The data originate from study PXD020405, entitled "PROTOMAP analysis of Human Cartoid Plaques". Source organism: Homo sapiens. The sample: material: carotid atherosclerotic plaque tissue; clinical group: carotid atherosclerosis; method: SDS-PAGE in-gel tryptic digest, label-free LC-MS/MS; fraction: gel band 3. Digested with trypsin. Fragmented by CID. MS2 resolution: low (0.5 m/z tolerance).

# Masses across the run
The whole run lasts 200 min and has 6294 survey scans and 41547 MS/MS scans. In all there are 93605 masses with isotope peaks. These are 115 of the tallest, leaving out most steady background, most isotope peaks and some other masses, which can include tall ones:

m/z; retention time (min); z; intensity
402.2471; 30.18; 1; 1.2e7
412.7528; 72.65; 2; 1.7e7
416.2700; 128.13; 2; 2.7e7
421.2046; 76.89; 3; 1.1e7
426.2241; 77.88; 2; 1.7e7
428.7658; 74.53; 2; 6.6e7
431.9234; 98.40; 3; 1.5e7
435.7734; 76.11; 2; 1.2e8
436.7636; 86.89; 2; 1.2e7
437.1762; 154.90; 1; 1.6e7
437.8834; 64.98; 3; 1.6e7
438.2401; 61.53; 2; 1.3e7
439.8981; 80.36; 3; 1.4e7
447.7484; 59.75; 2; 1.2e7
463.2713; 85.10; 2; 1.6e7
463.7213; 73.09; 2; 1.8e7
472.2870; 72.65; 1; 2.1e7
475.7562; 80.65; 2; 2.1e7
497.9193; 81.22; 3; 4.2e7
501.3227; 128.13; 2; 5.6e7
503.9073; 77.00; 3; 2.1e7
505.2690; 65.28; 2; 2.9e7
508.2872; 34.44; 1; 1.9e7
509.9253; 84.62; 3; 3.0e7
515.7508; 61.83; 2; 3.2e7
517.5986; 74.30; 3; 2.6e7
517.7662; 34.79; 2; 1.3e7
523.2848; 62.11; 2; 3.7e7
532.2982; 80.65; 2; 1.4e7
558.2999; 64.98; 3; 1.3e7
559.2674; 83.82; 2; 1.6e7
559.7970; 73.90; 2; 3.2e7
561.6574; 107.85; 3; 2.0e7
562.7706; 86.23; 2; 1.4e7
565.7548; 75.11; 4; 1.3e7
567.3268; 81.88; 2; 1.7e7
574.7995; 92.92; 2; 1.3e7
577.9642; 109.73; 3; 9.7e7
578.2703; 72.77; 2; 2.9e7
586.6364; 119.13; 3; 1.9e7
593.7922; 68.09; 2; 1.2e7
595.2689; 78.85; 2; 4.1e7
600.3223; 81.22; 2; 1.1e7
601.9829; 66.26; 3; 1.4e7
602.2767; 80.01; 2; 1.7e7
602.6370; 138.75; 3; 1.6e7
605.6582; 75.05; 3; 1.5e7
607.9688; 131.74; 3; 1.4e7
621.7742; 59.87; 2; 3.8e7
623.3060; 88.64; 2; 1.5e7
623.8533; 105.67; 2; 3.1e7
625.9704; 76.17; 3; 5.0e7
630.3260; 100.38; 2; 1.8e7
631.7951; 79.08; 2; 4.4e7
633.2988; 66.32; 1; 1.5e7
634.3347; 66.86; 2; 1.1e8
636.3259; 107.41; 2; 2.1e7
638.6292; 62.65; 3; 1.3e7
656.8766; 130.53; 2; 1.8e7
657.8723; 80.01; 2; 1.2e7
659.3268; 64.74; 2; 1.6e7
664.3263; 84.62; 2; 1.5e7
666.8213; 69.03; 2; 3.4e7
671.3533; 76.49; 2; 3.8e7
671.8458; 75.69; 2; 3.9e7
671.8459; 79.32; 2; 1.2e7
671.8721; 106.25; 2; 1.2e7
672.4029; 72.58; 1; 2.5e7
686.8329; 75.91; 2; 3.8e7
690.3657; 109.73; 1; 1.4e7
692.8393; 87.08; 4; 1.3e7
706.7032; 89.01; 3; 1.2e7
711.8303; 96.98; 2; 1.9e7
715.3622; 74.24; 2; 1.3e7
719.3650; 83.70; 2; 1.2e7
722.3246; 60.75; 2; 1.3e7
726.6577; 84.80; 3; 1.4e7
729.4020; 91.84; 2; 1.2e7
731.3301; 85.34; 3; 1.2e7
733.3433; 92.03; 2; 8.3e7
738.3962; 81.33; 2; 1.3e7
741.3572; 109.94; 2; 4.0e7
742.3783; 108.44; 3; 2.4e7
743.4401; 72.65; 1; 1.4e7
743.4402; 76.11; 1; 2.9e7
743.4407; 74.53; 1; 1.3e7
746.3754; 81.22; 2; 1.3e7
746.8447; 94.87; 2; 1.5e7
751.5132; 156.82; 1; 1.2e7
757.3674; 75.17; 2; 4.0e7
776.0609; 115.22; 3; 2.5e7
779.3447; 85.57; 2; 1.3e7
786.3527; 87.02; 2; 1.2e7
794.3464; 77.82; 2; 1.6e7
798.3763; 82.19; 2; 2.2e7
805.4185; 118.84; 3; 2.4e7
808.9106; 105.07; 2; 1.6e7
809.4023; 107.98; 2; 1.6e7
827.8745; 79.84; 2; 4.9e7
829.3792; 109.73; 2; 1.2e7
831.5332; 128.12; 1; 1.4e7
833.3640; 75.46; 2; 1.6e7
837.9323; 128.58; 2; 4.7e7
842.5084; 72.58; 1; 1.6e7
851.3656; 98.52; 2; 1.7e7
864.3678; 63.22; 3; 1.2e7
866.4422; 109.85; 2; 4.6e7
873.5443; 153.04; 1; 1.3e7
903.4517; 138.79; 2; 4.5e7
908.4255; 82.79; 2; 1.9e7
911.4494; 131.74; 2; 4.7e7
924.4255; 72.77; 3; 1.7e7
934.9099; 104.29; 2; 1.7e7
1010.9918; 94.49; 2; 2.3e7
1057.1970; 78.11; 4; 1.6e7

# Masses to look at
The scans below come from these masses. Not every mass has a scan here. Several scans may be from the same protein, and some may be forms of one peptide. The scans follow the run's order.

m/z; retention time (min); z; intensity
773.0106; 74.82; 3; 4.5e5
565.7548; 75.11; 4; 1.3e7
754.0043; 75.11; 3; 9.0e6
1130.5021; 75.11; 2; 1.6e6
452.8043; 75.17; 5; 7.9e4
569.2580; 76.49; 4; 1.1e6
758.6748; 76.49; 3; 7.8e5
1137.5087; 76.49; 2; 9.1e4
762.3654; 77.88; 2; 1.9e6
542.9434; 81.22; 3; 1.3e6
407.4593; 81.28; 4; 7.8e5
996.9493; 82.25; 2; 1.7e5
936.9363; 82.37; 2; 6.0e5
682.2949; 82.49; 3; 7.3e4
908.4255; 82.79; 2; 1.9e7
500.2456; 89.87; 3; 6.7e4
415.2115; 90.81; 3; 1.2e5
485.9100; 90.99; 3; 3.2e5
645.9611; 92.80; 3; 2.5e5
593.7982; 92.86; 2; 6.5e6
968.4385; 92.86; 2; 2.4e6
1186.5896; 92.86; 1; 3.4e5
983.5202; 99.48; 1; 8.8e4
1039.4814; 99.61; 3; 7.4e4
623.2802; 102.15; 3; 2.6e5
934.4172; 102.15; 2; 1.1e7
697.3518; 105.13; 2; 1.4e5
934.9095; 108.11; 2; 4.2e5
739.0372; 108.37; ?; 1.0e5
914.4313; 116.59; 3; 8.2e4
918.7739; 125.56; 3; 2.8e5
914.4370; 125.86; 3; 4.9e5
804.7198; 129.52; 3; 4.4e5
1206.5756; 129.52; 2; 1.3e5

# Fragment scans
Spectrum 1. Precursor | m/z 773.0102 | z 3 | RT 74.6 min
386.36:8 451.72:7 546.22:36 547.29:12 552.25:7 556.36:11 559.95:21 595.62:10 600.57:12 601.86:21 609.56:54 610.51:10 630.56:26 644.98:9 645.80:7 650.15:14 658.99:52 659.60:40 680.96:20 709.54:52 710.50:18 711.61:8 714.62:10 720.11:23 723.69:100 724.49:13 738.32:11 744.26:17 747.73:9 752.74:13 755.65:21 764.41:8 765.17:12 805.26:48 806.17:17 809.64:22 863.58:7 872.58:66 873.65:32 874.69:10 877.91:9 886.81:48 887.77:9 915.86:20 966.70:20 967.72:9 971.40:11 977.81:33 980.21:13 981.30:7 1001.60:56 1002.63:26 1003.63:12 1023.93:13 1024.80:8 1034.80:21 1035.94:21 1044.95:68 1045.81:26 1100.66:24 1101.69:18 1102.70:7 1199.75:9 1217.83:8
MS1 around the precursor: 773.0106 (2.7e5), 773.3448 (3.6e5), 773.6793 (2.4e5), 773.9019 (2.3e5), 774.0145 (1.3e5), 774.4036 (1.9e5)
Marked peaks: 386.36 y3 | 546.22 y4 | 709.54 y5 | 872.58 y6 | 1001.60 y7 | 1100.66 y8 | 1199.75 y9 | 980.21 y15(2+) | 451.72 b7(2+) | 559.95 b9(2+) | 1217.83 b10 | 609.56 b10(2+) | 658.99 b11(2+) | 723.69 b12(2+) | 805.26 b13(2+) | 886.81 b14(2+) | 966.70 b15(2+) | 644.98 b15(3+) | 1023.93 b16(2+) | 650.15 b11-H2O(2+) | 714.62 b12-H2O(2+) | 600.57 y9(2+) or b10-H2O(2+) | 547.29 y4+i | 710.50 y5+i | 873.65 y6+i | 1002.63 y7+i | 1101.69 y8+i
Candidate sequences:
- TKEE[Carbamidomethyl]YGHSEVVEYYC[Carbamidomethyl]NPR	0.50
- TKE[Carbamidomethyl]EYGHSEVVEYYC[Carbamidomethyl]NPR	0.15
- TKEEYGH[Carbamidomethyl]SEVVEYYC[Carbamidomethyl]NPR	0.05
The site of the modification is ambiguous.
From: Complement factor H (CFH, P08603), if the peptide is right

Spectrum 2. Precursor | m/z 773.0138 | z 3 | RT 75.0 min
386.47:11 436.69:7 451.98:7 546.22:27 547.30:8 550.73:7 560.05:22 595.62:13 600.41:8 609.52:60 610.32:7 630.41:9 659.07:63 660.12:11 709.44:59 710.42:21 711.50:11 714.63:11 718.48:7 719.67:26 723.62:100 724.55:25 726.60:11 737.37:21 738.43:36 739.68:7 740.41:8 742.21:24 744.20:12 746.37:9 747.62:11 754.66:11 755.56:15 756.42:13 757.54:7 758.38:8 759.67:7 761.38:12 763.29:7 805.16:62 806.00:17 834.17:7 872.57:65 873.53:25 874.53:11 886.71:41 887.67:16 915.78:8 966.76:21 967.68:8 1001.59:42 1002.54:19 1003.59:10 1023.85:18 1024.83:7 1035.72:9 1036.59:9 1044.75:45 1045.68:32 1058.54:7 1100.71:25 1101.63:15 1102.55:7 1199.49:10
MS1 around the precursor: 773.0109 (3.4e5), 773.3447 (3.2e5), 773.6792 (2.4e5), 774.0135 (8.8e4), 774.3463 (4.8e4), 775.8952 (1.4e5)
Marked peaks: 386.47 y3 | 546.22 y4 | 709.44 y5 | 872.57 y6 | 1001.59 y7 | 1100.71 y8 | 1044.75 y16(2+) | 739.68 y17(3+) | 451.98 b7(2+) | 560.05 b9(2+) | 609.52 b10(2+) | 659.07 b11(2+) | 723.62 b12(2+) | 805.16 b13(2+) | 886.71 b14(2+) | 966.76 b15(2+) | 1023.85 b16(2+) | 1035.72 y16-H2O(2+) | 714.63 b12-H2O(2+) | 547.30 y4+i | 710.42 y5+i | 873.53 y6+i | 1002.54 y7+i | 1101.63 y8+i
Candidate sequences:
- TKEE[Carbamidomethyl]YGHSEVVEYYC[Carbamidomethyl]NPR	0.25
- TKE[Carbamidomethyl]EYGHSEVVEYYC[Carbamidomethyl]NPR	0.25
- TKEEYGH[Carbamidomethyl]SEVVEYYC[Carbamidomethyl]NPR	0.10
- TKEEYGHSE[Carbamidomethyl]VVEYYC[Carbamidomethyl]NPR	0.10
The site of the modification is ambiguous.
From: Complement factor H (CFH, P08603), if the peptide is right

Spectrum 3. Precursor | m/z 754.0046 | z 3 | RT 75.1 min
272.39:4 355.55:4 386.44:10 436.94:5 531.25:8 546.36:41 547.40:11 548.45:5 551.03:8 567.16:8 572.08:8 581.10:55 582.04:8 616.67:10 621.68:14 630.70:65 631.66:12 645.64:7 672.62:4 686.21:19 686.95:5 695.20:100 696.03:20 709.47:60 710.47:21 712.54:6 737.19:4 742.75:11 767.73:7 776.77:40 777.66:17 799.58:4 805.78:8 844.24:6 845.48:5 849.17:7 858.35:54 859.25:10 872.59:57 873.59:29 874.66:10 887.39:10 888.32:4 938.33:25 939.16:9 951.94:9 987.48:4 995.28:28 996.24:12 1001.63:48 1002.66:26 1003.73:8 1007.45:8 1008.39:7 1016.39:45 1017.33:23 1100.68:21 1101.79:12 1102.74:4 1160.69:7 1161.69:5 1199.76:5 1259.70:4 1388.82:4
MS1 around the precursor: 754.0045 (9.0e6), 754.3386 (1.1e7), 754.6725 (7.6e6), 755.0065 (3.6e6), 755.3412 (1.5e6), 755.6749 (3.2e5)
Marked peaks: 272.39 y2 | 386.44 y3 | 546.36 y4 | 709.47 y5 | 872.59 y6 | 436.94 y6(2+) | 1001.63 y7 | 1100.68 y8 | 551.03 y8(2+) | 1199.76 y9 | 805.78 y13(2+) | 1016.39 y16(2+) | 531.25 b9(2+) | 1160.69 b10 | 581.10 b10(2+) | 1259.70 b11 | 630.70 b11(2+) | 1388.82 b12 | 695.20 b12(2+) | 776.77 b13(2+) | 858.35 b14(2+) | 938.33 b15(2+) | 995.28 b16(2+) | 572.08 b10-H2O(2+) | 621.68 b11-H2O(2+) | 686.21 b12-H2O(2+) | 849.17 b14-H2O(2+) | 547.40 y4+i | 710.47 y5+i | 873.59 y6+i | 1002.66 y7+i | 1101.79 y8+i | 1161.69 b10+i
Candidate sequences:
- TKEEYGHSEVVEYYC[Carbamidomethyl]NPR	0.99
From: Complement factor H (CFH, P08603)

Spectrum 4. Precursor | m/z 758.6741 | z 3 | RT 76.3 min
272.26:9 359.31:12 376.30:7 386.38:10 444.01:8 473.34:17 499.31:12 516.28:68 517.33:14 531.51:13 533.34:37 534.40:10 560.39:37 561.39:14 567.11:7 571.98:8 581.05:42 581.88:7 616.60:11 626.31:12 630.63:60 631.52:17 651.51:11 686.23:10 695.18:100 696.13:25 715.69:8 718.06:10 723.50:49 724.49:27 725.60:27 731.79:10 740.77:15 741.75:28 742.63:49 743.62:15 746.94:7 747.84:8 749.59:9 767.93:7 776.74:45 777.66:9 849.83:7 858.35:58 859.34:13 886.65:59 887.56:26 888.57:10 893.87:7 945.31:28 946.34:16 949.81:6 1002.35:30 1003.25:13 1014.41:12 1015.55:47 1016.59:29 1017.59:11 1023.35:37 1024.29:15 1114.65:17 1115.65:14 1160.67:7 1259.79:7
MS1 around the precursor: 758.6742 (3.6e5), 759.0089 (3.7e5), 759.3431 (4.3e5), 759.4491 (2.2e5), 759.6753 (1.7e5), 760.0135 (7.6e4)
Against scan 3, this peptide measures about 14.01 Da heavier. The peaks in common include that scan's b10(2+), b11, b11(2+), b12(2+), b13(2+), b14(2+), y2 and y3. Moved by the same mass, divided by the ion's charge: scan 3's b15(2+) to 945.31, b16(2+) to 1002.35, y4 to 560.39, y5 to 723.50, y6 to 886.65.
Marked peaks: 272.26 y2 | 386.38 y3 | 560.39 y4 | 723.50 y5 | 886.65 y6 | 444.01 y6(2+) | 1015.55 y7 | 1114.65 y8 | 715.69 y11(2+) | 893.87 y14(2+) | 1023.35 y16(2+) | 359.31 b3 | 651.51 b5 | 531.51 b9(2+) | 1160.67 b10 | 581.05 b10(2+) | 1259.79 b11 | 630.63 b11(2+) | 695.18 b12(2+) | 776.74 b13(2+) | 858.35 b14(2+) | 945.31 b15(2+) | 1002.35 b16(2+) | 571.98 b10-H2O(2+) | 561.39 y4+i | 724.49 y5+i | 887.56 y6+i | 1016.59 y7+i | 1115.65 y8+i
Candidate sequences:
- TKEEYGHSEVVEYYC[Propionamide]NPR	0.90
From: Complement factor H (CFH, P08603)

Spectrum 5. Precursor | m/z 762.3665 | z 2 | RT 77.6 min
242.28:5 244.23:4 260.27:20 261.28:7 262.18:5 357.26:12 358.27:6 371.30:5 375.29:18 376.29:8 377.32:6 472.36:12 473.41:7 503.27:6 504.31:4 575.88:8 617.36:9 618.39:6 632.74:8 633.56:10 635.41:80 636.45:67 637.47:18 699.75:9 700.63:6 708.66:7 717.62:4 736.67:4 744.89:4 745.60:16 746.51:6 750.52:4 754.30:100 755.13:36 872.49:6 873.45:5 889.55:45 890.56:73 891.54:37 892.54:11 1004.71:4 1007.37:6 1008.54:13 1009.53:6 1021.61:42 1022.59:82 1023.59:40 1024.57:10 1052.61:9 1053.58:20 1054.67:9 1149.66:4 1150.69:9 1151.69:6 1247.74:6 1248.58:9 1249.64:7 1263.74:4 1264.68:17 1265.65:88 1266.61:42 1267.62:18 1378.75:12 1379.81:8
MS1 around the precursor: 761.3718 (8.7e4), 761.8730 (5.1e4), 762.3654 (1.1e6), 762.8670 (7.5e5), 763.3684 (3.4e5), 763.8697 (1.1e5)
Marked peaks: 260.27 y2 | 472.36 y4 | 635.41 y5 | 750.52 y6 | 1021.61 y8 | 262.18 b2 | 503.27 b4 | 889.55 b7 | 1052.61 b8 | 1264.68 b10 | 242.28 y2-H2O | 617.36 y5-H2O | 244.23 b2-H2O | 872.49 b7-NH3 | 1247.74 b10-NH3 | 357.26 b3-H2O or y3-H2O | 375.29 b3 or y3 | 754.30 parent-NH3(2+)
Candidate sequences:
- C[Carbamidomethyl]TLKPC[Propionamide]DYPDIK	0.70
From: Complement factor H (CFH, P08603), if the peptide is right

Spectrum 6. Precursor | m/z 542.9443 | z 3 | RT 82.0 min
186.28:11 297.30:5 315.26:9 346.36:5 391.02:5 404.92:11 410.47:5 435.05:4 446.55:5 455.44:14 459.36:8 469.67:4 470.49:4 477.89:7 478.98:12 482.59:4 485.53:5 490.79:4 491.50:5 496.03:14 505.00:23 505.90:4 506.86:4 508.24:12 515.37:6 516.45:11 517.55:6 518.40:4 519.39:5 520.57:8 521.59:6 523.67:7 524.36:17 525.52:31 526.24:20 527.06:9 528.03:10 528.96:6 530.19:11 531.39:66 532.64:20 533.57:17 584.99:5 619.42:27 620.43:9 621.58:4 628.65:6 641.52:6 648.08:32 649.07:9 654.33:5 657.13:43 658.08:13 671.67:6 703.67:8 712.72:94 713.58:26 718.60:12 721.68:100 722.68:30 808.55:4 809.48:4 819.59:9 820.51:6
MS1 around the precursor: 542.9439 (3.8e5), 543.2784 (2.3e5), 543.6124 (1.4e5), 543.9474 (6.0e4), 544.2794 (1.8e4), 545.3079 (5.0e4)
Marked peaks: 346.36 y3 | 459.36 y4 | 619.42 y5 | 718.60 y6 | 819.59 y7 | 410.47 y7(2+) | 478.98 y8(2+) | 628.65 y10(2+) | 657.13 y11(2+) | 721.68 y12(2+) | 524.36 y13(3+) | 186.28 b2 | 315.26 b3 | 808.55 b7 | 404.92 b7(2+) | 455.44 b8(2+) | 505.00 b9(2+) | 584.99 b10(2+) | 641.52 b11(2+) | 648.08 y11-H2O(2+) | 297.30 b3-H2O | 496.03 b9-H2O(2+) | 620.43 y5+i
Candidate sequences:
- GKEGWIHTVC[Carbamidomethyl]INGR	0.99
From: Complement factor H (CFH, P08603)

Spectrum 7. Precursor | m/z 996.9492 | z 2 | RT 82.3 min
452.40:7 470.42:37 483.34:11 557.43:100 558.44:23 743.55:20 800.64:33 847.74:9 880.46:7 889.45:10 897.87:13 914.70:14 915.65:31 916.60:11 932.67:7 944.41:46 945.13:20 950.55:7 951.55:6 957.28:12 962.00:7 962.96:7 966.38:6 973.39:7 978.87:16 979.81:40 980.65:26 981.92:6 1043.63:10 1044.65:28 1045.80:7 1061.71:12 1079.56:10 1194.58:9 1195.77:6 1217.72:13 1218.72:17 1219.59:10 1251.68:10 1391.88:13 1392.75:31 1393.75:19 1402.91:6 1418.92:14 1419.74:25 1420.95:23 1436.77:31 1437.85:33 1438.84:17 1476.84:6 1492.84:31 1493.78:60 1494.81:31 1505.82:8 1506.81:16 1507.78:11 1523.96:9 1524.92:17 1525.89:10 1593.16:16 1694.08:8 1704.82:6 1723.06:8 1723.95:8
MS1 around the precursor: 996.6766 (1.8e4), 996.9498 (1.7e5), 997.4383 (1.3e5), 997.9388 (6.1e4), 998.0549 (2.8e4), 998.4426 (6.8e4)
Marked peaks: 470.42 y4 | 557.43 y5 | 743.55 y6 | 800.64 y7 | 914.70 y8 | 1043.63 y9 | 1391.88 y11 | 1492.84 y12 | 897.87 y15(2+) | 950.55 b8 | 1079.56 b9 | 1436.77 b12 | 452.40 y4-H2O | 483.34 b5-H2O | 932.67 b8-H2O | 1419.74 b12-NH3 | 1505.82 b13-H2O | 1506.81 b13-NH3 | 1704.82 b15-NH3 | 558.44 y5+i | 1437.85 b12+i | 1507.78 b13-NH3+i
Candidate sequences:
- AQTTVTC[Carbamidomethyl]M[Carbamidomethyl]ENGWSPTPR	0.75
From: Complement factor H (CFH, P08603), if the peptide is right

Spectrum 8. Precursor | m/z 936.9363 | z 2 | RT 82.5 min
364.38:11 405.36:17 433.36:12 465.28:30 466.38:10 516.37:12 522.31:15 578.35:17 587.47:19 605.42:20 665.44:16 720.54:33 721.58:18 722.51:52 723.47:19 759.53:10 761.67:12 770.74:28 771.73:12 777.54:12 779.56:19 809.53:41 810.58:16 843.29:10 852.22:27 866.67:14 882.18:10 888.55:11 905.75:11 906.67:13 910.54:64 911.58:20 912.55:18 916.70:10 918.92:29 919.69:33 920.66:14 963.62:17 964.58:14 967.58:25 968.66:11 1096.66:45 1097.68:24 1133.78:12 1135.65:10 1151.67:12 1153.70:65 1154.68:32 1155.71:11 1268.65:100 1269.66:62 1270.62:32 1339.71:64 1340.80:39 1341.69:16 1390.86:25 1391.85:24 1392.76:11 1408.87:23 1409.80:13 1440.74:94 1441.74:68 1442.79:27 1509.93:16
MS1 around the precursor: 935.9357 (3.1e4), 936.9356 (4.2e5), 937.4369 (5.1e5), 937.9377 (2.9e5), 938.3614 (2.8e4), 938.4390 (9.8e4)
Marked peaks: 364.38 y3 | 465.28 y4 | 578.35 y5 | 665.44 y6 | 722.51 y7 | 809.53 y8 | 910.54 y9 | 1096.66 y10 | 1153.70 y11 | 1268.65 y12 | 1339.71 y13 | 1440.74 y14 | 770.74 y15(2+) | 852.22 y16(2+) | 433.36 b4 | 605.42 b6 | 720.54 b7 | 777.54 b8 | 963.62 b9 | 1151.67 b11 | 1408.87 b14 | 1509.93 b15 | 1135.65 y11-H2O | 516.37 b5-H2O | 587.47 b6-H2O | 759.53 b8-H2O | 1390.86 b14-H2O | 405.36 a4 | 466.38 y4+i | 721.58 b7+i | 723.47 y7+i | 810.58 y8+i | 911.58 y9+i | 1097.68 y10+i | 1154.68 y11+i | 1269.66 y12+i | 1340.80 y13+i | 1391.85 b14-H2O+i | 1409.80 b14+i | 1441.74 y14+i
Candidate sequences:
- LGYVTADGE[Carbamidomethyl]TSGSITC[Carbamidomethyl]GK	0.65
- LGYVTAD[Carbamidomethyl]GETSGSITC[Carbamidomethyl]GK	0.10
The site of the modification is ambiguous.
From: Complement factor H (CFH, P08603), if the peptide is right

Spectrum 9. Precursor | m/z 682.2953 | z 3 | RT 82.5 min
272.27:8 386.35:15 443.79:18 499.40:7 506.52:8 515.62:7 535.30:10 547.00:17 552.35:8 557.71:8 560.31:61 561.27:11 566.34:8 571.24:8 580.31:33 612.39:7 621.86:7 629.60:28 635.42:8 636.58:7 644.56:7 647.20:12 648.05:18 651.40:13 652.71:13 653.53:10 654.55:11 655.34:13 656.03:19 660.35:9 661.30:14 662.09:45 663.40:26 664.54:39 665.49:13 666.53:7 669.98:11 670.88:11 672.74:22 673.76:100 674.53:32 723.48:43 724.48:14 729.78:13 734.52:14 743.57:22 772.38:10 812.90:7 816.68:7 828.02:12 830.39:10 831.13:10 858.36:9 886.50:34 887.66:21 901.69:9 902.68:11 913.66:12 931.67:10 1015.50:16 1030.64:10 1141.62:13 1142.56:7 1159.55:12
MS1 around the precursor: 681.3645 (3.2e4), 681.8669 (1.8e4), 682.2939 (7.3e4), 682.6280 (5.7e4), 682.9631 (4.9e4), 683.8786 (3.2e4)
Marked peaks: 272.27 y2 | 386.35 y3 | 560.31 y4 | 723.48 y5 | 886.50 y6 | 443.79 y6(2+) | 1015.50 y7 | 557.71 y8(2+) | 1030.64 b9 | 1159.55 b10 | 580.31 b10(2+) | 662.09 b11(2+) | 743.57 b12(2+) | 830.39 b13(2+) | 1141.62 b10-H2O | 571.24 b10-H2O(2+) | 734.52 b12-H2O(2+) | 561.27 y4+i | 724.48 y5+i | 1142.56 b10-H2O+i
Candidate sequences:
- EEYGHSEVVEYYC[Propionamide]NPR	0.40
From: Complement factor H (CFH, P08603), if the peptide is right

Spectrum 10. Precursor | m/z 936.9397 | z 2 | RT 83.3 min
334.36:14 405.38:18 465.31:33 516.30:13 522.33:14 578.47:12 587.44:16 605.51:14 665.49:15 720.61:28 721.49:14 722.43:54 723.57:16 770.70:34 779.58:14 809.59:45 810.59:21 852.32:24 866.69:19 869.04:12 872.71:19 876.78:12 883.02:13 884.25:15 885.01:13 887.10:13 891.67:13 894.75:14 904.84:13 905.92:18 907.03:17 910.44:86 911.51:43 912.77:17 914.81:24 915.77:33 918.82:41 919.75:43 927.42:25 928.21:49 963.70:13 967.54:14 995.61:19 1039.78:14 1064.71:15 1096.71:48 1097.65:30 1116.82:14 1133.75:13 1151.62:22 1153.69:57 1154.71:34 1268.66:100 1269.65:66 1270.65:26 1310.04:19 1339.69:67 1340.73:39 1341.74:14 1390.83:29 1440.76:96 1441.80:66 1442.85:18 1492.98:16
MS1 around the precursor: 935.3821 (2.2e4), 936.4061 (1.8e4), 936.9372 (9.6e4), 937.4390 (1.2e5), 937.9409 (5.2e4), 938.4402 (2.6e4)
Marked peaks: 465.31 y4 | 578.47 y5 | 665.49 y6 | 722.43 y7 | 809.59 y8 | 910.44 y9 | 1096.71 y10 | 1153.69 y11 | 1268.66 y12 | 1339.69 y13 | 1440.76 y14 | 770.70 y15(2+) | 334.36 b3 | 605.51 b6 | 720.61 b7 | 963.70 b9 | 1064.71 b10 | 1151.62 b11 | 516.30 b5-H2O | 587.44 b6-H2O | 1390.83 b14-H2O | 405.38 a4 | 928.21 parent-H2O(2+) | 721.49 b7+i | 723.57 y7+i | 810.59 y8+i | 911.51 y9+i | 1097.65 y10+i | 1154.71 y11+i | 1269.65 y12+i | 1340.73 y13+i | 1441.80 y14+i
Candidate sequences:
- LGYVTADGE[Carbamidomethyl]TSGSITC[Carbamidomethyl]GK	0.60
- LGYVTAD[Carbamidomethyl]GETSGSITC[Carbamidomethyl]GK	0.15
The site of the modification is ambiguous.
From: Complement factor H (CFH, P08603), if the peptide is right

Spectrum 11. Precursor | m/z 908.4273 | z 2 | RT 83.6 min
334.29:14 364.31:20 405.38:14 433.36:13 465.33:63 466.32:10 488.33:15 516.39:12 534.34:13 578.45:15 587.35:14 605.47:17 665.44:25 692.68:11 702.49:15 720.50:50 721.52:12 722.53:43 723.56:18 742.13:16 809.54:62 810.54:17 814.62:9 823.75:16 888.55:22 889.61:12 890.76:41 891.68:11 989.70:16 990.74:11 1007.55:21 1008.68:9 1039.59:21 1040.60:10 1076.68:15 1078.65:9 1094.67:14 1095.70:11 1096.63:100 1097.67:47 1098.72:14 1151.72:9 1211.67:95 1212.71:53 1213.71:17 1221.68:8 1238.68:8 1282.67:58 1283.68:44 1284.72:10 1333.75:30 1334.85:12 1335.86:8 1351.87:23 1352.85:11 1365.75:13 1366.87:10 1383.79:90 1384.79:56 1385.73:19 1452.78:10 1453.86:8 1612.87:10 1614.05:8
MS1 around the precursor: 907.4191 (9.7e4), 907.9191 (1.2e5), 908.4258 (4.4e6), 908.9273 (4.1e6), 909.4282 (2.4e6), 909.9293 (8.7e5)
Marked peaks: 364.31 y3 | 465.33 y4 | 578.45 y5 | 665.44 y6 | 722.53 y7 | 809.54 y8 | 1039.59 y10 | 1096.63 y11 | 1211.67 y12 | 1282.67 y13 | 1383.79 y14 | 692.68 y14(2+) | 742.13 y15(2+) | 823.75 y16(2+) | 334.29 b3 | 433.36 b4 | 534.34 b5 | 605.47 b6 | 720.50 b7 | 1007.55 b10 | 1094.67 b11 | 1151.72 b12 | 1238.68 b13 | 1351.87 b14 | 1452.78 b15 | 1612.87 b16 | 1078.65 y11-H2O | 1365.75 y14-H2O | 814.62 y16-H2O(2+) | 516.39 b5-H2O | 587.35 b6-H2O | 702.49 b7-H2O | 888.55 b9-H2O | 1076.68 b11-H2O | 1221.68 b13-NH3 | 1333.75 b14-H2O | 405.38 a4 | 466.32 y4+i | 721.52 b7+i | 723.56 y7+i | 810.54 y8+i | 889.61 b9-H2O+i | 1008.68 b10+i | 1040.60 y10+i | 1095.70 b11+i | 1097.67 y11+i | 1212.71 y12+i | 1283.68 y13+i | 1334.85 b14-H2O+i | 1352.85 b14+i | 1366.87 y14-H2O+i | 1384.79 y14+i | 1453.86 b15+i | 1614.05 b16+i
Candidate sequences:
- LGYVTADGETSGSITC[Carbamidomethyl]GK	0.99
From: Complement factor H (CFH, P08603)

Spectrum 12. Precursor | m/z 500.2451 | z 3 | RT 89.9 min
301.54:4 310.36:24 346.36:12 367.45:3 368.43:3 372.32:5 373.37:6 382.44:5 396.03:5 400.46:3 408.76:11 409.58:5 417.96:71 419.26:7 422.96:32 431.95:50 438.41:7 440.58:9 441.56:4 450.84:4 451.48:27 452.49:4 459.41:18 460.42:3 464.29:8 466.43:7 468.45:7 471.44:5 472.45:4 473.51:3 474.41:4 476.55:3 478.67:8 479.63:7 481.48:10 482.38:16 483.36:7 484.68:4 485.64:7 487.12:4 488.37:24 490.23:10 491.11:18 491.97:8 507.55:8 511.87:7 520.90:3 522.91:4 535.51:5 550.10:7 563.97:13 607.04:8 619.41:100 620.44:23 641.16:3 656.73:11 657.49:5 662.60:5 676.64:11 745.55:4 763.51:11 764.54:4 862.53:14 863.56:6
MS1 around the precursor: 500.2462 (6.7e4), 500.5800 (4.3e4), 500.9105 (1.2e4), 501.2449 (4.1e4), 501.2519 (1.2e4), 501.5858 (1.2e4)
Relative to scan 6, the neutral mass is about 128.10 Da lighter. Shared peaks include scan 6's y3, y4 and y5.
Marked peaks: 346.36 y3 | 459.41 y4 | 619.41 y5 | 310.36 y5(2+) | 507.55 y8(2+) | 563.97 y9(2+) | 373.37 b3 | 676.64 y11-H2O(2+) | 763.51 b6-H2O | 862.53 b7-H2O | 431.95 b7-H2O(2+) | 460.42 y4+i | 620.44 y5+i | 764.54 b6-H2O+i | 863.56 b7-H2O+i
Candidate sequences:
- EGWIH[Carbamidomethyl]TVC[Carbamidomethyl]INGR	0.60
- E[Carbamidomethyl]GWIHTVC[Carbamidomethyl]INGR	0.10
The site of the modification is ambiguous.
From: Complement factor H (CFH, P08603), if the peptide is right

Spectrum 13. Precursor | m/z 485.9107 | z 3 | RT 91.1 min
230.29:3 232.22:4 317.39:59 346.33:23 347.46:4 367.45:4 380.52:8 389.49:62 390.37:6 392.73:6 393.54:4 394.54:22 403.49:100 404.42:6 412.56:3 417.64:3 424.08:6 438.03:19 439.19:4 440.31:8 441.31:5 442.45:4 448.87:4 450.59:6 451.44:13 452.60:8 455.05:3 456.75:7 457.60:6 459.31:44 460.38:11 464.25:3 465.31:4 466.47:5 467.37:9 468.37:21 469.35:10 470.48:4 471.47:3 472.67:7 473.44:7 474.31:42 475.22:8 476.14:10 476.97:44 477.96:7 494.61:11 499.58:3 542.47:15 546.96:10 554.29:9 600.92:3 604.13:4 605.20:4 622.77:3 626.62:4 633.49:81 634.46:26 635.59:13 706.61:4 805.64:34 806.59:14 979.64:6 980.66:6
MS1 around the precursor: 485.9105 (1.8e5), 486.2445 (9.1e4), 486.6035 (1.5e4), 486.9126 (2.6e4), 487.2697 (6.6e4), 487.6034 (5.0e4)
Against scan 6, this peptide measures about 171.10 Da lighter. Shared peaks include scan 6's y3 and y4. Moved by the same mass, divided by the ion's charge: scan 6's b10(2+) to 499.58 (b8(2+) here).
Marked peaks: 232.22 y2 | 346.33 y3 | 459.31 y4 | 633.49 y5 | 317.39 y5(2+) | 542.47 y9(2+) | 412.56 b7(2+) | 499.58 b8(2+) | 476.97 y8-H2O(2+) | 468.37 b4-H2O | 403.49 b7-H2O(2+) | 546.96 b9-H2O(2+) | 460.38 y4+i | 634.46 y5+i
Candidate sequences:
- EGWIHTVC[Propionamide]INGR	0.90
From: Complement factor H (CFH, P08603)

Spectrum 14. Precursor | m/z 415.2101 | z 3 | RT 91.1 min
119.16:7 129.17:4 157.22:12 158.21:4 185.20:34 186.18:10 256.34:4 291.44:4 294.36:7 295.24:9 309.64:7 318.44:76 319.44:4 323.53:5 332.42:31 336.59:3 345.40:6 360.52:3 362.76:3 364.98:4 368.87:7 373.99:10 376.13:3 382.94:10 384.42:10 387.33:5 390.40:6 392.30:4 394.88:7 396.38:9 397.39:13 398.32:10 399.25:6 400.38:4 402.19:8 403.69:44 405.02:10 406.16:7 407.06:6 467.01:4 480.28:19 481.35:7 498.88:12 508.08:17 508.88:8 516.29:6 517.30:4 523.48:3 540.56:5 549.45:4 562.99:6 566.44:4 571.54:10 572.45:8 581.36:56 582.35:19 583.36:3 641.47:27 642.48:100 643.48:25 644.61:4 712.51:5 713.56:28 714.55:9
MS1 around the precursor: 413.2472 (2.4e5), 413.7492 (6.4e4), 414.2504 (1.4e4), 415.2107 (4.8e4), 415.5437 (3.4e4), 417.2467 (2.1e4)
Marked peaks: 480.28 y3 | 581.36 y4 | 508.08 y7(2+) | 516.29 b4 | 332.42 b5(2+) | 382.94 b6(2+) | 549.45 b8(2+) | 498.88 y7-H2O(2+) | 481.35 y3+i | 582.35 y4+i
Candidate sequences:
- TKND[Carbamidomethyl]FTWFK	0.65
- TK[Carbamidomethyl]NDFTWFK	0.05
The site of the modification is ambiguous.
From: Complement factor H (CFH, P08603), if the peptide is right

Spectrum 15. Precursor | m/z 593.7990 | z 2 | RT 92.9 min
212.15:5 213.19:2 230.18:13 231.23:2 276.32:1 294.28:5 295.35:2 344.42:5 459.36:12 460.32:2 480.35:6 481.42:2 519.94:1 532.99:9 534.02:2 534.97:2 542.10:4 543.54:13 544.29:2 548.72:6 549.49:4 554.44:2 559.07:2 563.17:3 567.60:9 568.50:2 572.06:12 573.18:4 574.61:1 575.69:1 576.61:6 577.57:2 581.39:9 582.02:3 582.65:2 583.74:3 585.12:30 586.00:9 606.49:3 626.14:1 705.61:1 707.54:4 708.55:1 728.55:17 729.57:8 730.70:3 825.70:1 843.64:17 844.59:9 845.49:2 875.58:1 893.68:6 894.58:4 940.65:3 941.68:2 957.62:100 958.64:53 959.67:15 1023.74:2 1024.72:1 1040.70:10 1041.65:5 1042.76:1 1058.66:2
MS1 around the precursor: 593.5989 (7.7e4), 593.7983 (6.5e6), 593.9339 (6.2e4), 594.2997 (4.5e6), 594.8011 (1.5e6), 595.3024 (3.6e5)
Marked peaks: 294.28 y2 | 480.35 y3 | 581.39 y4 | 728.55 y5 | 843.64 y6 | 957.62 y7 | 543.54 y8(2+) | 230.18 b2 | 344.42 b3 | 459.36 b4 | 606.49 b5 | 707.54 b6 | 893.68 b7 | 1040.70 b8 | 940.65 y7-NH3 | 212.15 b2-H2O | 585.12 parent-H2O(2+) | 460.32 b4+i | 481.42 y3+i | 708.55 b6+i | 729.57 y5+i | 844.59 y6+i | 894.58 b7+i | 941.68 y7-NH3+i | 958.64 y7+i | 1041.65 b8+i
Candidate sequences:
- TKNDFTWFK	0.99
From: Complement factor H (CFH, P08603)

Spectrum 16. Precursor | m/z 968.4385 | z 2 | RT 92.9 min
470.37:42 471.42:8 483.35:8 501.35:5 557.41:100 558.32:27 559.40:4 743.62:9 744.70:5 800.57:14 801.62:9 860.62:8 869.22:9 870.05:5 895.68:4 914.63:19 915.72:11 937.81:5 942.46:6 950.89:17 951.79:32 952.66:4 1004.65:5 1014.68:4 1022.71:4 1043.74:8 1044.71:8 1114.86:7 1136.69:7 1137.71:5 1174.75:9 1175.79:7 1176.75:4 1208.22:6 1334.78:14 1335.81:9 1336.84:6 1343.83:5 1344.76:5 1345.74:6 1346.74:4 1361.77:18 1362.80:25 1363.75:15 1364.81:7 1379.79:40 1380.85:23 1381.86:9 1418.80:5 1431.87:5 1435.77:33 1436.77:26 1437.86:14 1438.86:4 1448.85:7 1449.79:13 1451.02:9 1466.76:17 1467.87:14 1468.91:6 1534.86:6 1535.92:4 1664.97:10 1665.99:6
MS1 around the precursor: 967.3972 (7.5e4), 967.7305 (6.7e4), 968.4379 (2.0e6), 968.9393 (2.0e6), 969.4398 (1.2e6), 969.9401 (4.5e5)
Marked peaks: 470.37 y4 | 557.41 y5 | 743.62 y6 | 800.57 y7 | 914.63 y8 | 1043.74 y9 | 1174.75 y10 | 1334.78 y11 | 1435.77 y12 | 1534.86 y13 | 869.22 y15(2+) | 501.35 b5 | 1022.71 b9 | 1136.69 b10 | 1379.79 b12 | 1466.76 b13 | 1664.97 b15 | 1418.80 y12-NH3 | 483.35 b5-H2O | 1004.65 b9-H2O | 1361.77 b12-H2O | 1362.80 b12-NH3 | 1448.85 b13-H2O | 1449.79 b13-NH3 | 471.42 y4+i | 558.32 y5+i | 744.70 y6+i | 801.62 y7+i | 915.72 y8+i | 1137.71 b10+i | 1335.81 y11+i | 1363.75 b12-NH3+i | 1380.85 b12+i | 1436.77 y12+i | 1467.87 b13+i | 1665.99 b15+i
Candidate sequences:
- AQTTVTC[Carbamidomethyl]MENGWSPTPR	0.99
From: Complement factor H (CFH, P08603)

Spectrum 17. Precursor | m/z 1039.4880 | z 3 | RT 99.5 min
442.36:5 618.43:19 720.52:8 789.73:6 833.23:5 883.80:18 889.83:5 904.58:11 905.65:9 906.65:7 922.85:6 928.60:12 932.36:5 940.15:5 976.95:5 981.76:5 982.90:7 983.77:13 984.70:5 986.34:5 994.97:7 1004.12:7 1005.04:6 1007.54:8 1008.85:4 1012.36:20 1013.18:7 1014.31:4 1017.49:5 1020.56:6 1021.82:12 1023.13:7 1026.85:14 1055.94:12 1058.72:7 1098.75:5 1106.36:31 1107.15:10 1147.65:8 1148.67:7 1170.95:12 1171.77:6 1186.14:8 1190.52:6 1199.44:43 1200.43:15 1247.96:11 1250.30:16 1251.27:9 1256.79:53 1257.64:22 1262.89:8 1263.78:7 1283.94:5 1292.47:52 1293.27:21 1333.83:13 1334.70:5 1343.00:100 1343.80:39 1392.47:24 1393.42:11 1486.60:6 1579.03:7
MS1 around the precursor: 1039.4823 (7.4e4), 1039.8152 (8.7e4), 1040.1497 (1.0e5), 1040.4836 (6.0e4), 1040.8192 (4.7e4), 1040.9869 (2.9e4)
Compared with scan 11, the neutral mass is about 1300.60 Da heavier. Recurring here: that scan's b7 and b10. Moved by the same mass, divided by the ion's charge: that scan's y14(2+) to 1343.00 (y25(2+) here), y15(2+) to 1392.47 (y26(2+) here).
Marked peaks: 618.43 y5 | 904.58 y8 | 1147.65 y10 | 883.80 y15(2+) | 940.15 y16(2+) | 983.77 y17(2+) | 1012.36 y18(2+) | 1055.94 y19(2+) | 1106.36 y20(2+) | 1170.95 y21(2+) | 1199.44 y22(2+) | 1256.79 y23(2+) | 1292.47 y24(2+) | 1343.00 y25(2+) | 1392.47 y26(2+) | 928.60 y26(3+) | 720.52 b7 | 1007.54 b10 | 1186.14 b23(2+) | 1250.30 b24(2+) | 1148.67 y10+i
Candidate sequences:
- LGYVTADGETSGSITC[Carbamidomethyl]GKD[Carbamidomethyl]GWSAQPTC[Carbamidomethyl]IK	0.55
- LGYVTADGETSGSITC[Carbamidomethyl]GK[Carbamidomethyl]DGWSAQPTC[Carbamidomethyl]IK	0.15
The site of the modification is ambiguous.
From: Complement factor H (CFH, P08603), if the peptide is right

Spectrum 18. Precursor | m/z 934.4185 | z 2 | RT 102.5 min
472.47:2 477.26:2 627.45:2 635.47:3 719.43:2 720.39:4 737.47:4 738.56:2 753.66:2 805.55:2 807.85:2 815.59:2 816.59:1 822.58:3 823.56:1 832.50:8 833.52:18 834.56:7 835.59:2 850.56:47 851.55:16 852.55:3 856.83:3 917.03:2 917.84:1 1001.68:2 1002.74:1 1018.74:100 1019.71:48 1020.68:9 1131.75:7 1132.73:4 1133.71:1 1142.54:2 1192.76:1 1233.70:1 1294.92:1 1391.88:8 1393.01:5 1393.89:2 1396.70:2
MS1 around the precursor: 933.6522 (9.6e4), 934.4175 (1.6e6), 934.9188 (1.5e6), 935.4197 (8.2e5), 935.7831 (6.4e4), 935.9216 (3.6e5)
Marked peaks: 472.47 y4 | 635.47 y5 | 1018.74 y9 | 1131.75 y10 | 1391.88 y12 | 753.66 y13(2+) | 477.26 b4 | 737.47 b6 | 850.56 b7 | 1396.70 b12 | 1001.68 y9-NH3 | 719.43 b6-H2O | 720.39 b6-NH3 | 832.50 b7-H2O | 833.52 b7-NH3 | 822.58 a7 | 738.56 b6+i | 834.56 b7-NH3+i | 851.55 b7+i | 1002.74 y9-NH3+i | 1019.71 y9+i | 1132.73 y10+i | 1393.01 y12+i
Candidate sequences:
- SC[Carbamidomethyl]DNPYIPNGDYSPLR	0.99
From: Complement factor H (CFH, P08603)

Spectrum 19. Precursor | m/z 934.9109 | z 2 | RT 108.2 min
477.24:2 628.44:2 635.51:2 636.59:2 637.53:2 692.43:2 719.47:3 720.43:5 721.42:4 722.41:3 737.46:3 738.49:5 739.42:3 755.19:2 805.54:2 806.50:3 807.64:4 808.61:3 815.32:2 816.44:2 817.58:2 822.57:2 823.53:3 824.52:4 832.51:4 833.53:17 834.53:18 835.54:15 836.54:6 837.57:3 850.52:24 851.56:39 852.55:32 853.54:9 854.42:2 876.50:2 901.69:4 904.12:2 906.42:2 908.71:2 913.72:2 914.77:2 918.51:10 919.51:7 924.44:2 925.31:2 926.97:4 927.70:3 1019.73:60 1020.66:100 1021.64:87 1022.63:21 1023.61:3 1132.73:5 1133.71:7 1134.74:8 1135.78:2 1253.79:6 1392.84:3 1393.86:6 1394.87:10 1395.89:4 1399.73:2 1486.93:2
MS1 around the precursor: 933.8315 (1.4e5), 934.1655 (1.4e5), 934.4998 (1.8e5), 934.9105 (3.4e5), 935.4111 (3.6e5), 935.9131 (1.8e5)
Marked peaks: no ion series assigned
Candidate sequences: no reliable match

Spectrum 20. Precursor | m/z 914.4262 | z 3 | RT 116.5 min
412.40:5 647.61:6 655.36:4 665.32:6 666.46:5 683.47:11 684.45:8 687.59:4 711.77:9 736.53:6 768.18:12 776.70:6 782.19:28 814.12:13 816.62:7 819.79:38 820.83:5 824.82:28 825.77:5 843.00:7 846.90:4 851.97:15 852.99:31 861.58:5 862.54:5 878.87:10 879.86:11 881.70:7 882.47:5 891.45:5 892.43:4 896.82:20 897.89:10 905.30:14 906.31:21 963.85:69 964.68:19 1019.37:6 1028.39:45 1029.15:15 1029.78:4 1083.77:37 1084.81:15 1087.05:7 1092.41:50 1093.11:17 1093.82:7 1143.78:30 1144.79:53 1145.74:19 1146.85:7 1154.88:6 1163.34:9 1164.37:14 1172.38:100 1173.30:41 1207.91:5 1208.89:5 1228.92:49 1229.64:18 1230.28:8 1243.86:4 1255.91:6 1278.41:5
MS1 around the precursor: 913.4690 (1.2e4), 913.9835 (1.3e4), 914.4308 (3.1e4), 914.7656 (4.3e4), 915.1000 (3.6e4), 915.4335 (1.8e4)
Marked peaks: 736.53 y6 | 1164.37 y10 | 647.61 y11(2+) | 711.77 y12(2+) | 768.18 y13(2+) | 824.82 y14(2+) | 906.31 y15(2+) | 963.85 y16(2+) | 1028.39 y17(2+) | 1092.41 y18(2+) | 1172.38 y19(2+) | 1228.92 y20(2+) | 819.79 y20(3+) | 1278.41 y21(2+)
Candidate sequences:
- VSVLC[Carbamidomethyl]QENYLIQ[Deamidated]EGEEITC[Carbamidomethyl]KDGR	0.90
- VSVLC[Carbamidomethyl]QEN[Deamidated]YLIQEGEEITC[Carbamidomethyl]KDGR	0.05
The site of the modification is ambiguous.
From: Complement factor H (CFH, P08603)

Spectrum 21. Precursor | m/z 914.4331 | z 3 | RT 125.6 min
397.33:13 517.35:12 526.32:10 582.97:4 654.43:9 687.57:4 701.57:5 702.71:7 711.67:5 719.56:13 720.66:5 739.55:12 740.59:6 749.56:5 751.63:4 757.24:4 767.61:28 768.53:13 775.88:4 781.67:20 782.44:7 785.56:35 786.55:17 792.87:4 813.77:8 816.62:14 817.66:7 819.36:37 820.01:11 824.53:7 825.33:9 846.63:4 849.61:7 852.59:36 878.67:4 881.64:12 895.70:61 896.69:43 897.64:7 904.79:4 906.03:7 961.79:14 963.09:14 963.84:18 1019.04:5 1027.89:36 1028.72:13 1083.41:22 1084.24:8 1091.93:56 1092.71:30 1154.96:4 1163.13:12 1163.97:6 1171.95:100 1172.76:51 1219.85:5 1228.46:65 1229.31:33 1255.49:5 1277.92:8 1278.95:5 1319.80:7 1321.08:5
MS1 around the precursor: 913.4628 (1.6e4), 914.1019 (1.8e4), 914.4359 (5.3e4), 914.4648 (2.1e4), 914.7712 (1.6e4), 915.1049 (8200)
The same precursor as scan 20, but 9 min later. A modification may sit on another residue here, which would move the fragments between the two sites. Shared peaks include that scan's y15(2+), y16(2+), y17(2+), y18(2+), y19(2+), y20(2+), y20(3+) and y21(2+).
Marked peaks: 849.61 y7 | 582.97 y10(2+) | 711.67 y12(2+) | 824.53 y14(2+) | 906.03 y15(2+) | 963.84 y16(2+) | 1027.89 y17(2+) | 1091.93 y18(2+) | 1171.95 y19(2+) | 1228.46 y20(2+) | 819.36 y20(3+) | 1277.92 y21(2+) | 852.59 y21(3+) | 881.64 y22(3+) | 1255.49 b21(2+) | 1019.04 y17-H2O(2+) | 1163.13 y19-H2O(2+)
Candidate sequences:
- VSVLC[Carbamidomethyl]QEN[Deamidated]YLIQEGEEITC[Carbamidomethyl]KDGR	0.55
- VSVLC[Carbamidomethyl]QENYLIQ[Deamidated]EGEEITC[Carbamidomethyl]KDGR	0.30
- VSVLC[Carbamidomethyl]Q[Deamidated]ENYLIQEGEEITC[Carbamidomethyl]KDGR	0.05
The site of the modification is ambiguous.
From: Complement factor H (CFH, P08603)

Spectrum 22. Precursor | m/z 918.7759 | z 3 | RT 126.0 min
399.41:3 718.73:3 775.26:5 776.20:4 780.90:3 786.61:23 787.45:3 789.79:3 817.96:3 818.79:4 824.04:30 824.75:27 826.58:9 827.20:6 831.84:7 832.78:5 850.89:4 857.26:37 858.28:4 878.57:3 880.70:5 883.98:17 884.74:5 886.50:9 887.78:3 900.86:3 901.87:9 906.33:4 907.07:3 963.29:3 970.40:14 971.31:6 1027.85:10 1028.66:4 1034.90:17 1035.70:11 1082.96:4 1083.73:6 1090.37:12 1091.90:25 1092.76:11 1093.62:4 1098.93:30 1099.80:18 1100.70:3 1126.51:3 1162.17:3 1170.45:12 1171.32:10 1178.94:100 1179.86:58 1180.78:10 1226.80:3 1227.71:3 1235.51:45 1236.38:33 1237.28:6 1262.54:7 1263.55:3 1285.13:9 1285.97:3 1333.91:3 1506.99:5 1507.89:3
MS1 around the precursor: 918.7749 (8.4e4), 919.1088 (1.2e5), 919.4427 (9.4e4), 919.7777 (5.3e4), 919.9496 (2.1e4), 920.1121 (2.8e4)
Marked peaks: no ion series assigned
Candidate sequences: no peptide assigned

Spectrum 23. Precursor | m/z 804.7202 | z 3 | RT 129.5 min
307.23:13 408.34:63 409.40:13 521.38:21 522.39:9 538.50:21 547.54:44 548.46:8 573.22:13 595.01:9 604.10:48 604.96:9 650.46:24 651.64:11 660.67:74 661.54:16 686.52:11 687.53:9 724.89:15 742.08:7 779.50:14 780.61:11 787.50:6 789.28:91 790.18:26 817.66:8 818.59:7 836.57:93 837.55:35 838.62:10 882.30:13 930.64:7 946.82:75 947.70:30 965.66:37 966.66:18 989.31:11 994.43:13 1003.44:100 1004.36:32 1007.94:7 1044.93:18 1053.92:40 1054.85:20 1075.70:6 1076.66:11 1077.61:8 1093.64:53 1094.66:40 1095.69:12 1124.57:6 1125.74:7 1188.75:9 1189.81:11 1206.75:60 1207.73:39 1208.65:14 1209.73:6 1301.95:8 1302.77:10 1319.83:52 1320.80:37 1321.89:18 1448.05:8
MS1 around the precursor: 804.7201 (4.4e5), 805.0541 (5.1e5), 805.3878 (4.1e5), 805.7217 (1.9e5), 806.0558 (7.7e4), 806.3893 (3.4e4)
Marked peaks: 307.23 y2 | 408.34 y3 | 521.38 y4 | 650.46 y5 | 779.50 y6 | 836.57 y7 | 965.66 y8 | 742.08 y12(2+) | 1007.94 y16(2+) | 930.64 b8 | 789.28 b13(2+) | 817.66 b14(2+) | 882.30 b15(2+) | 946.82 b16(2+) | 1003.44 b17(2+) | 1053.92 b18(2+) | 1044.93 b18-H2O(2+) | 1124.57 b19-H2O(2+) | 547.54 y9(2+) or b9(2+) | 595.01 b10-H2O(2+) or y10-H2O(2+) | 604.10 y10(2+) or b10(2+) | 660.67 y11(2+) or b11(2+) | 1076.66 b9-NH3 or y9-NH3 | 1093.64 y9 or b9 | 1188.75 b10-H2O or y10-H2O | 1206.75 y10 or b10 | 1302.77 y11-NH3 or b11-NH3 | 1319.83 y11 or b11 | 409.40 y3+i | 522.39 y4+i | 651.64 y5+i | 837.55 y7+i | 966.66 y8+i
Candidate sequences:
- VSVLC[Carbamidomethyl]QENYLIQEGEEITC[Carbamidomethyl]K	0.99
From: Complement factor H (CFH, P08603)

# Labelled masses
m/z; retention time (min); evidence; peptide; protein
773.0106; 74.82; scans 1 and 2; TKEE[Carbamidomethyl]YGHSEVVEYYC[Carbamidomethyl]NPR (only a guess); CFH, if the peptide is right
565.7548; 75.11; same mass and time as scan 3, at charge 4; TKEEYGHSEVVEYYC[Carbamidomethyl]NPR; CFH
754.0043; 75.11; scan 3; TKEEYGHSEVVEYYC[Carbamidomethyl]NPR; CFH
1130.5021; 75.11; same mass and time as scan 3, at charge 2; TKEEYGHSEVVEYYC[Carbamidomethyl]NPR; CFH
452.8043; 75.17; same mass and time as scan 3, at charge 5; TKEEYGHSEVVEYYC[Carbamidomethyl]NPR; CFH
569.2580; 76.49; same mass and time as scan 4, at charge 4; TKEEYGHSEVVEYYC[Propionamide]NPR; CFH
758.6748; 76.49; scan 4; TKEEYGHSEVVEYYC[Propionamide]NPR; CFH
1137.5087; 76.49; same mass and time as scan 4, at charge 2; TKEEYGHSEVVEYYC[Propionamide]NPR; CFH
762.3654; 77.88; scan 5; C[Carbamidomethyl]TLKPC[Propionamide]DYPDIK (uncertain); CFH, if the peptide is right
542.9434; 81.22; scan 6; GKEGWIHTVC[Carbamidomethyl]INGR; CFH
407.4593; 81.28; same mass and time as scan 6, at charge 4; GKEGWIHTVC[Carbamidomethyl]INGR; CFH
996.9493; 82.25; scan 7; AQTTVTC[Carbamidomethyl]M[Carbamidomethyl]ENGWSPTPR (uncertain); CFH, if the peptide is right
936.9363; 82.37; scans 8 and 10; LGYVTADGE[Carbamidomethyl]TSGSITC[Carbamidomethyl]GK (uncertain); CFH, if the peptide is right
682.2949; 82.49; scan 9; EEYGHSEVVEYYC[Propionamide]NPR (only a guess); CFH, if the peptide is right
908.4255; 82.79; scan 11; LGYVTADGETSGSITC[Carbamidomethyl]GK; CFH
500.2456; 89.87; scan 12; EGWIH[Carbamidomethyl]TVC[Carbamidomethyl]INGR (uncertain); CFH, if the peptide is right
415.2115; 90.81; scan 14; TKND[Carbamidomethyl]FTWFK (uncertain); CFH, if the peptide is right
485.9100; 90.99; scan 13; EGWIHTVC[Propionamide]INGR; CFH
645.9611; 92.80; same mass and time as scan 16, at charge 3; AQTTVTC[Carbamidomethyl]MENGWSPTPR; CFH
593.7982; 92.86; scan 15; TKNDFTWFK; CFH
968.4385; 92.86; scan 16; AQTTVTC[Carbamidomethyl]MENGWSPTPR; CFH
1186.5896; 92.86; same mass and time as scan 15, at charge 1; TKNDFTWFK; CFH
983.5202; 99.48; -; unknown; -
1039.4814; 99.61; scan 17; LGYVTADGETSGSITC[Carbamidomethyl]GKD[Carbamidomethyl]GWSAQPTC[Carbamidomethyl]IK (uncertain); CFH, if the peptide is right
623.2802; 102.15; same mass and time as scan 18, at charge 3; SC[Carbamidomethyl]DNPYIPNGDYSPLR; CFH
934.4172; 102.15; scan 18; SC[Carbamidomethyl]DNPYIPNGDYSPLR; CFH
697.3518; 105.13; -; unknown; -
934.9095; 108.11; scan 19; unknown; -
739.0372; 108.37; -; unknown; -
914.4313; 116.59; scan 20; VSVLC[Carbamidomethyl]QENYLIQ[Deamidated]EGEEITC[Carbamidomethyl]KDGR (site uncertain); CFH
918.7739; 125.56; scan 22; unknown; -
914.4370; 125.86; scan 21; VSVLC[Carbamidomethyl]QEN[Deamidated]YLIQEGEEITC[Carbamidomethyl]KDGR (site uncertain); CFH
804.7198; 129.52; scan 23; VSVLC[Carbamidomethyl]QENYLIQEGEEITC[Carbamidomethyl]K; CFH
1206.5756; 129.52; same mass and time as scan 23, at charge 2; VSVLC[Carbamidomethyl]QENYLIQEGEEITC[Carbamidomethyl]K; CFH

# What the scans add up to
- Scans 3, 4, 6, 11, 13, 15, 16, 18, 20, 21 and 23: 9 peptides of Complement factor H (CFH, P08603). These scans cover residues 266-281, 425-441, 479-496, 519-527, 645-662, 783-796 and 835-857 of its 1231 residues. Scans 1, 2, 5, 7, 8, 9, 10, 12, 14 and 17 may belong here too.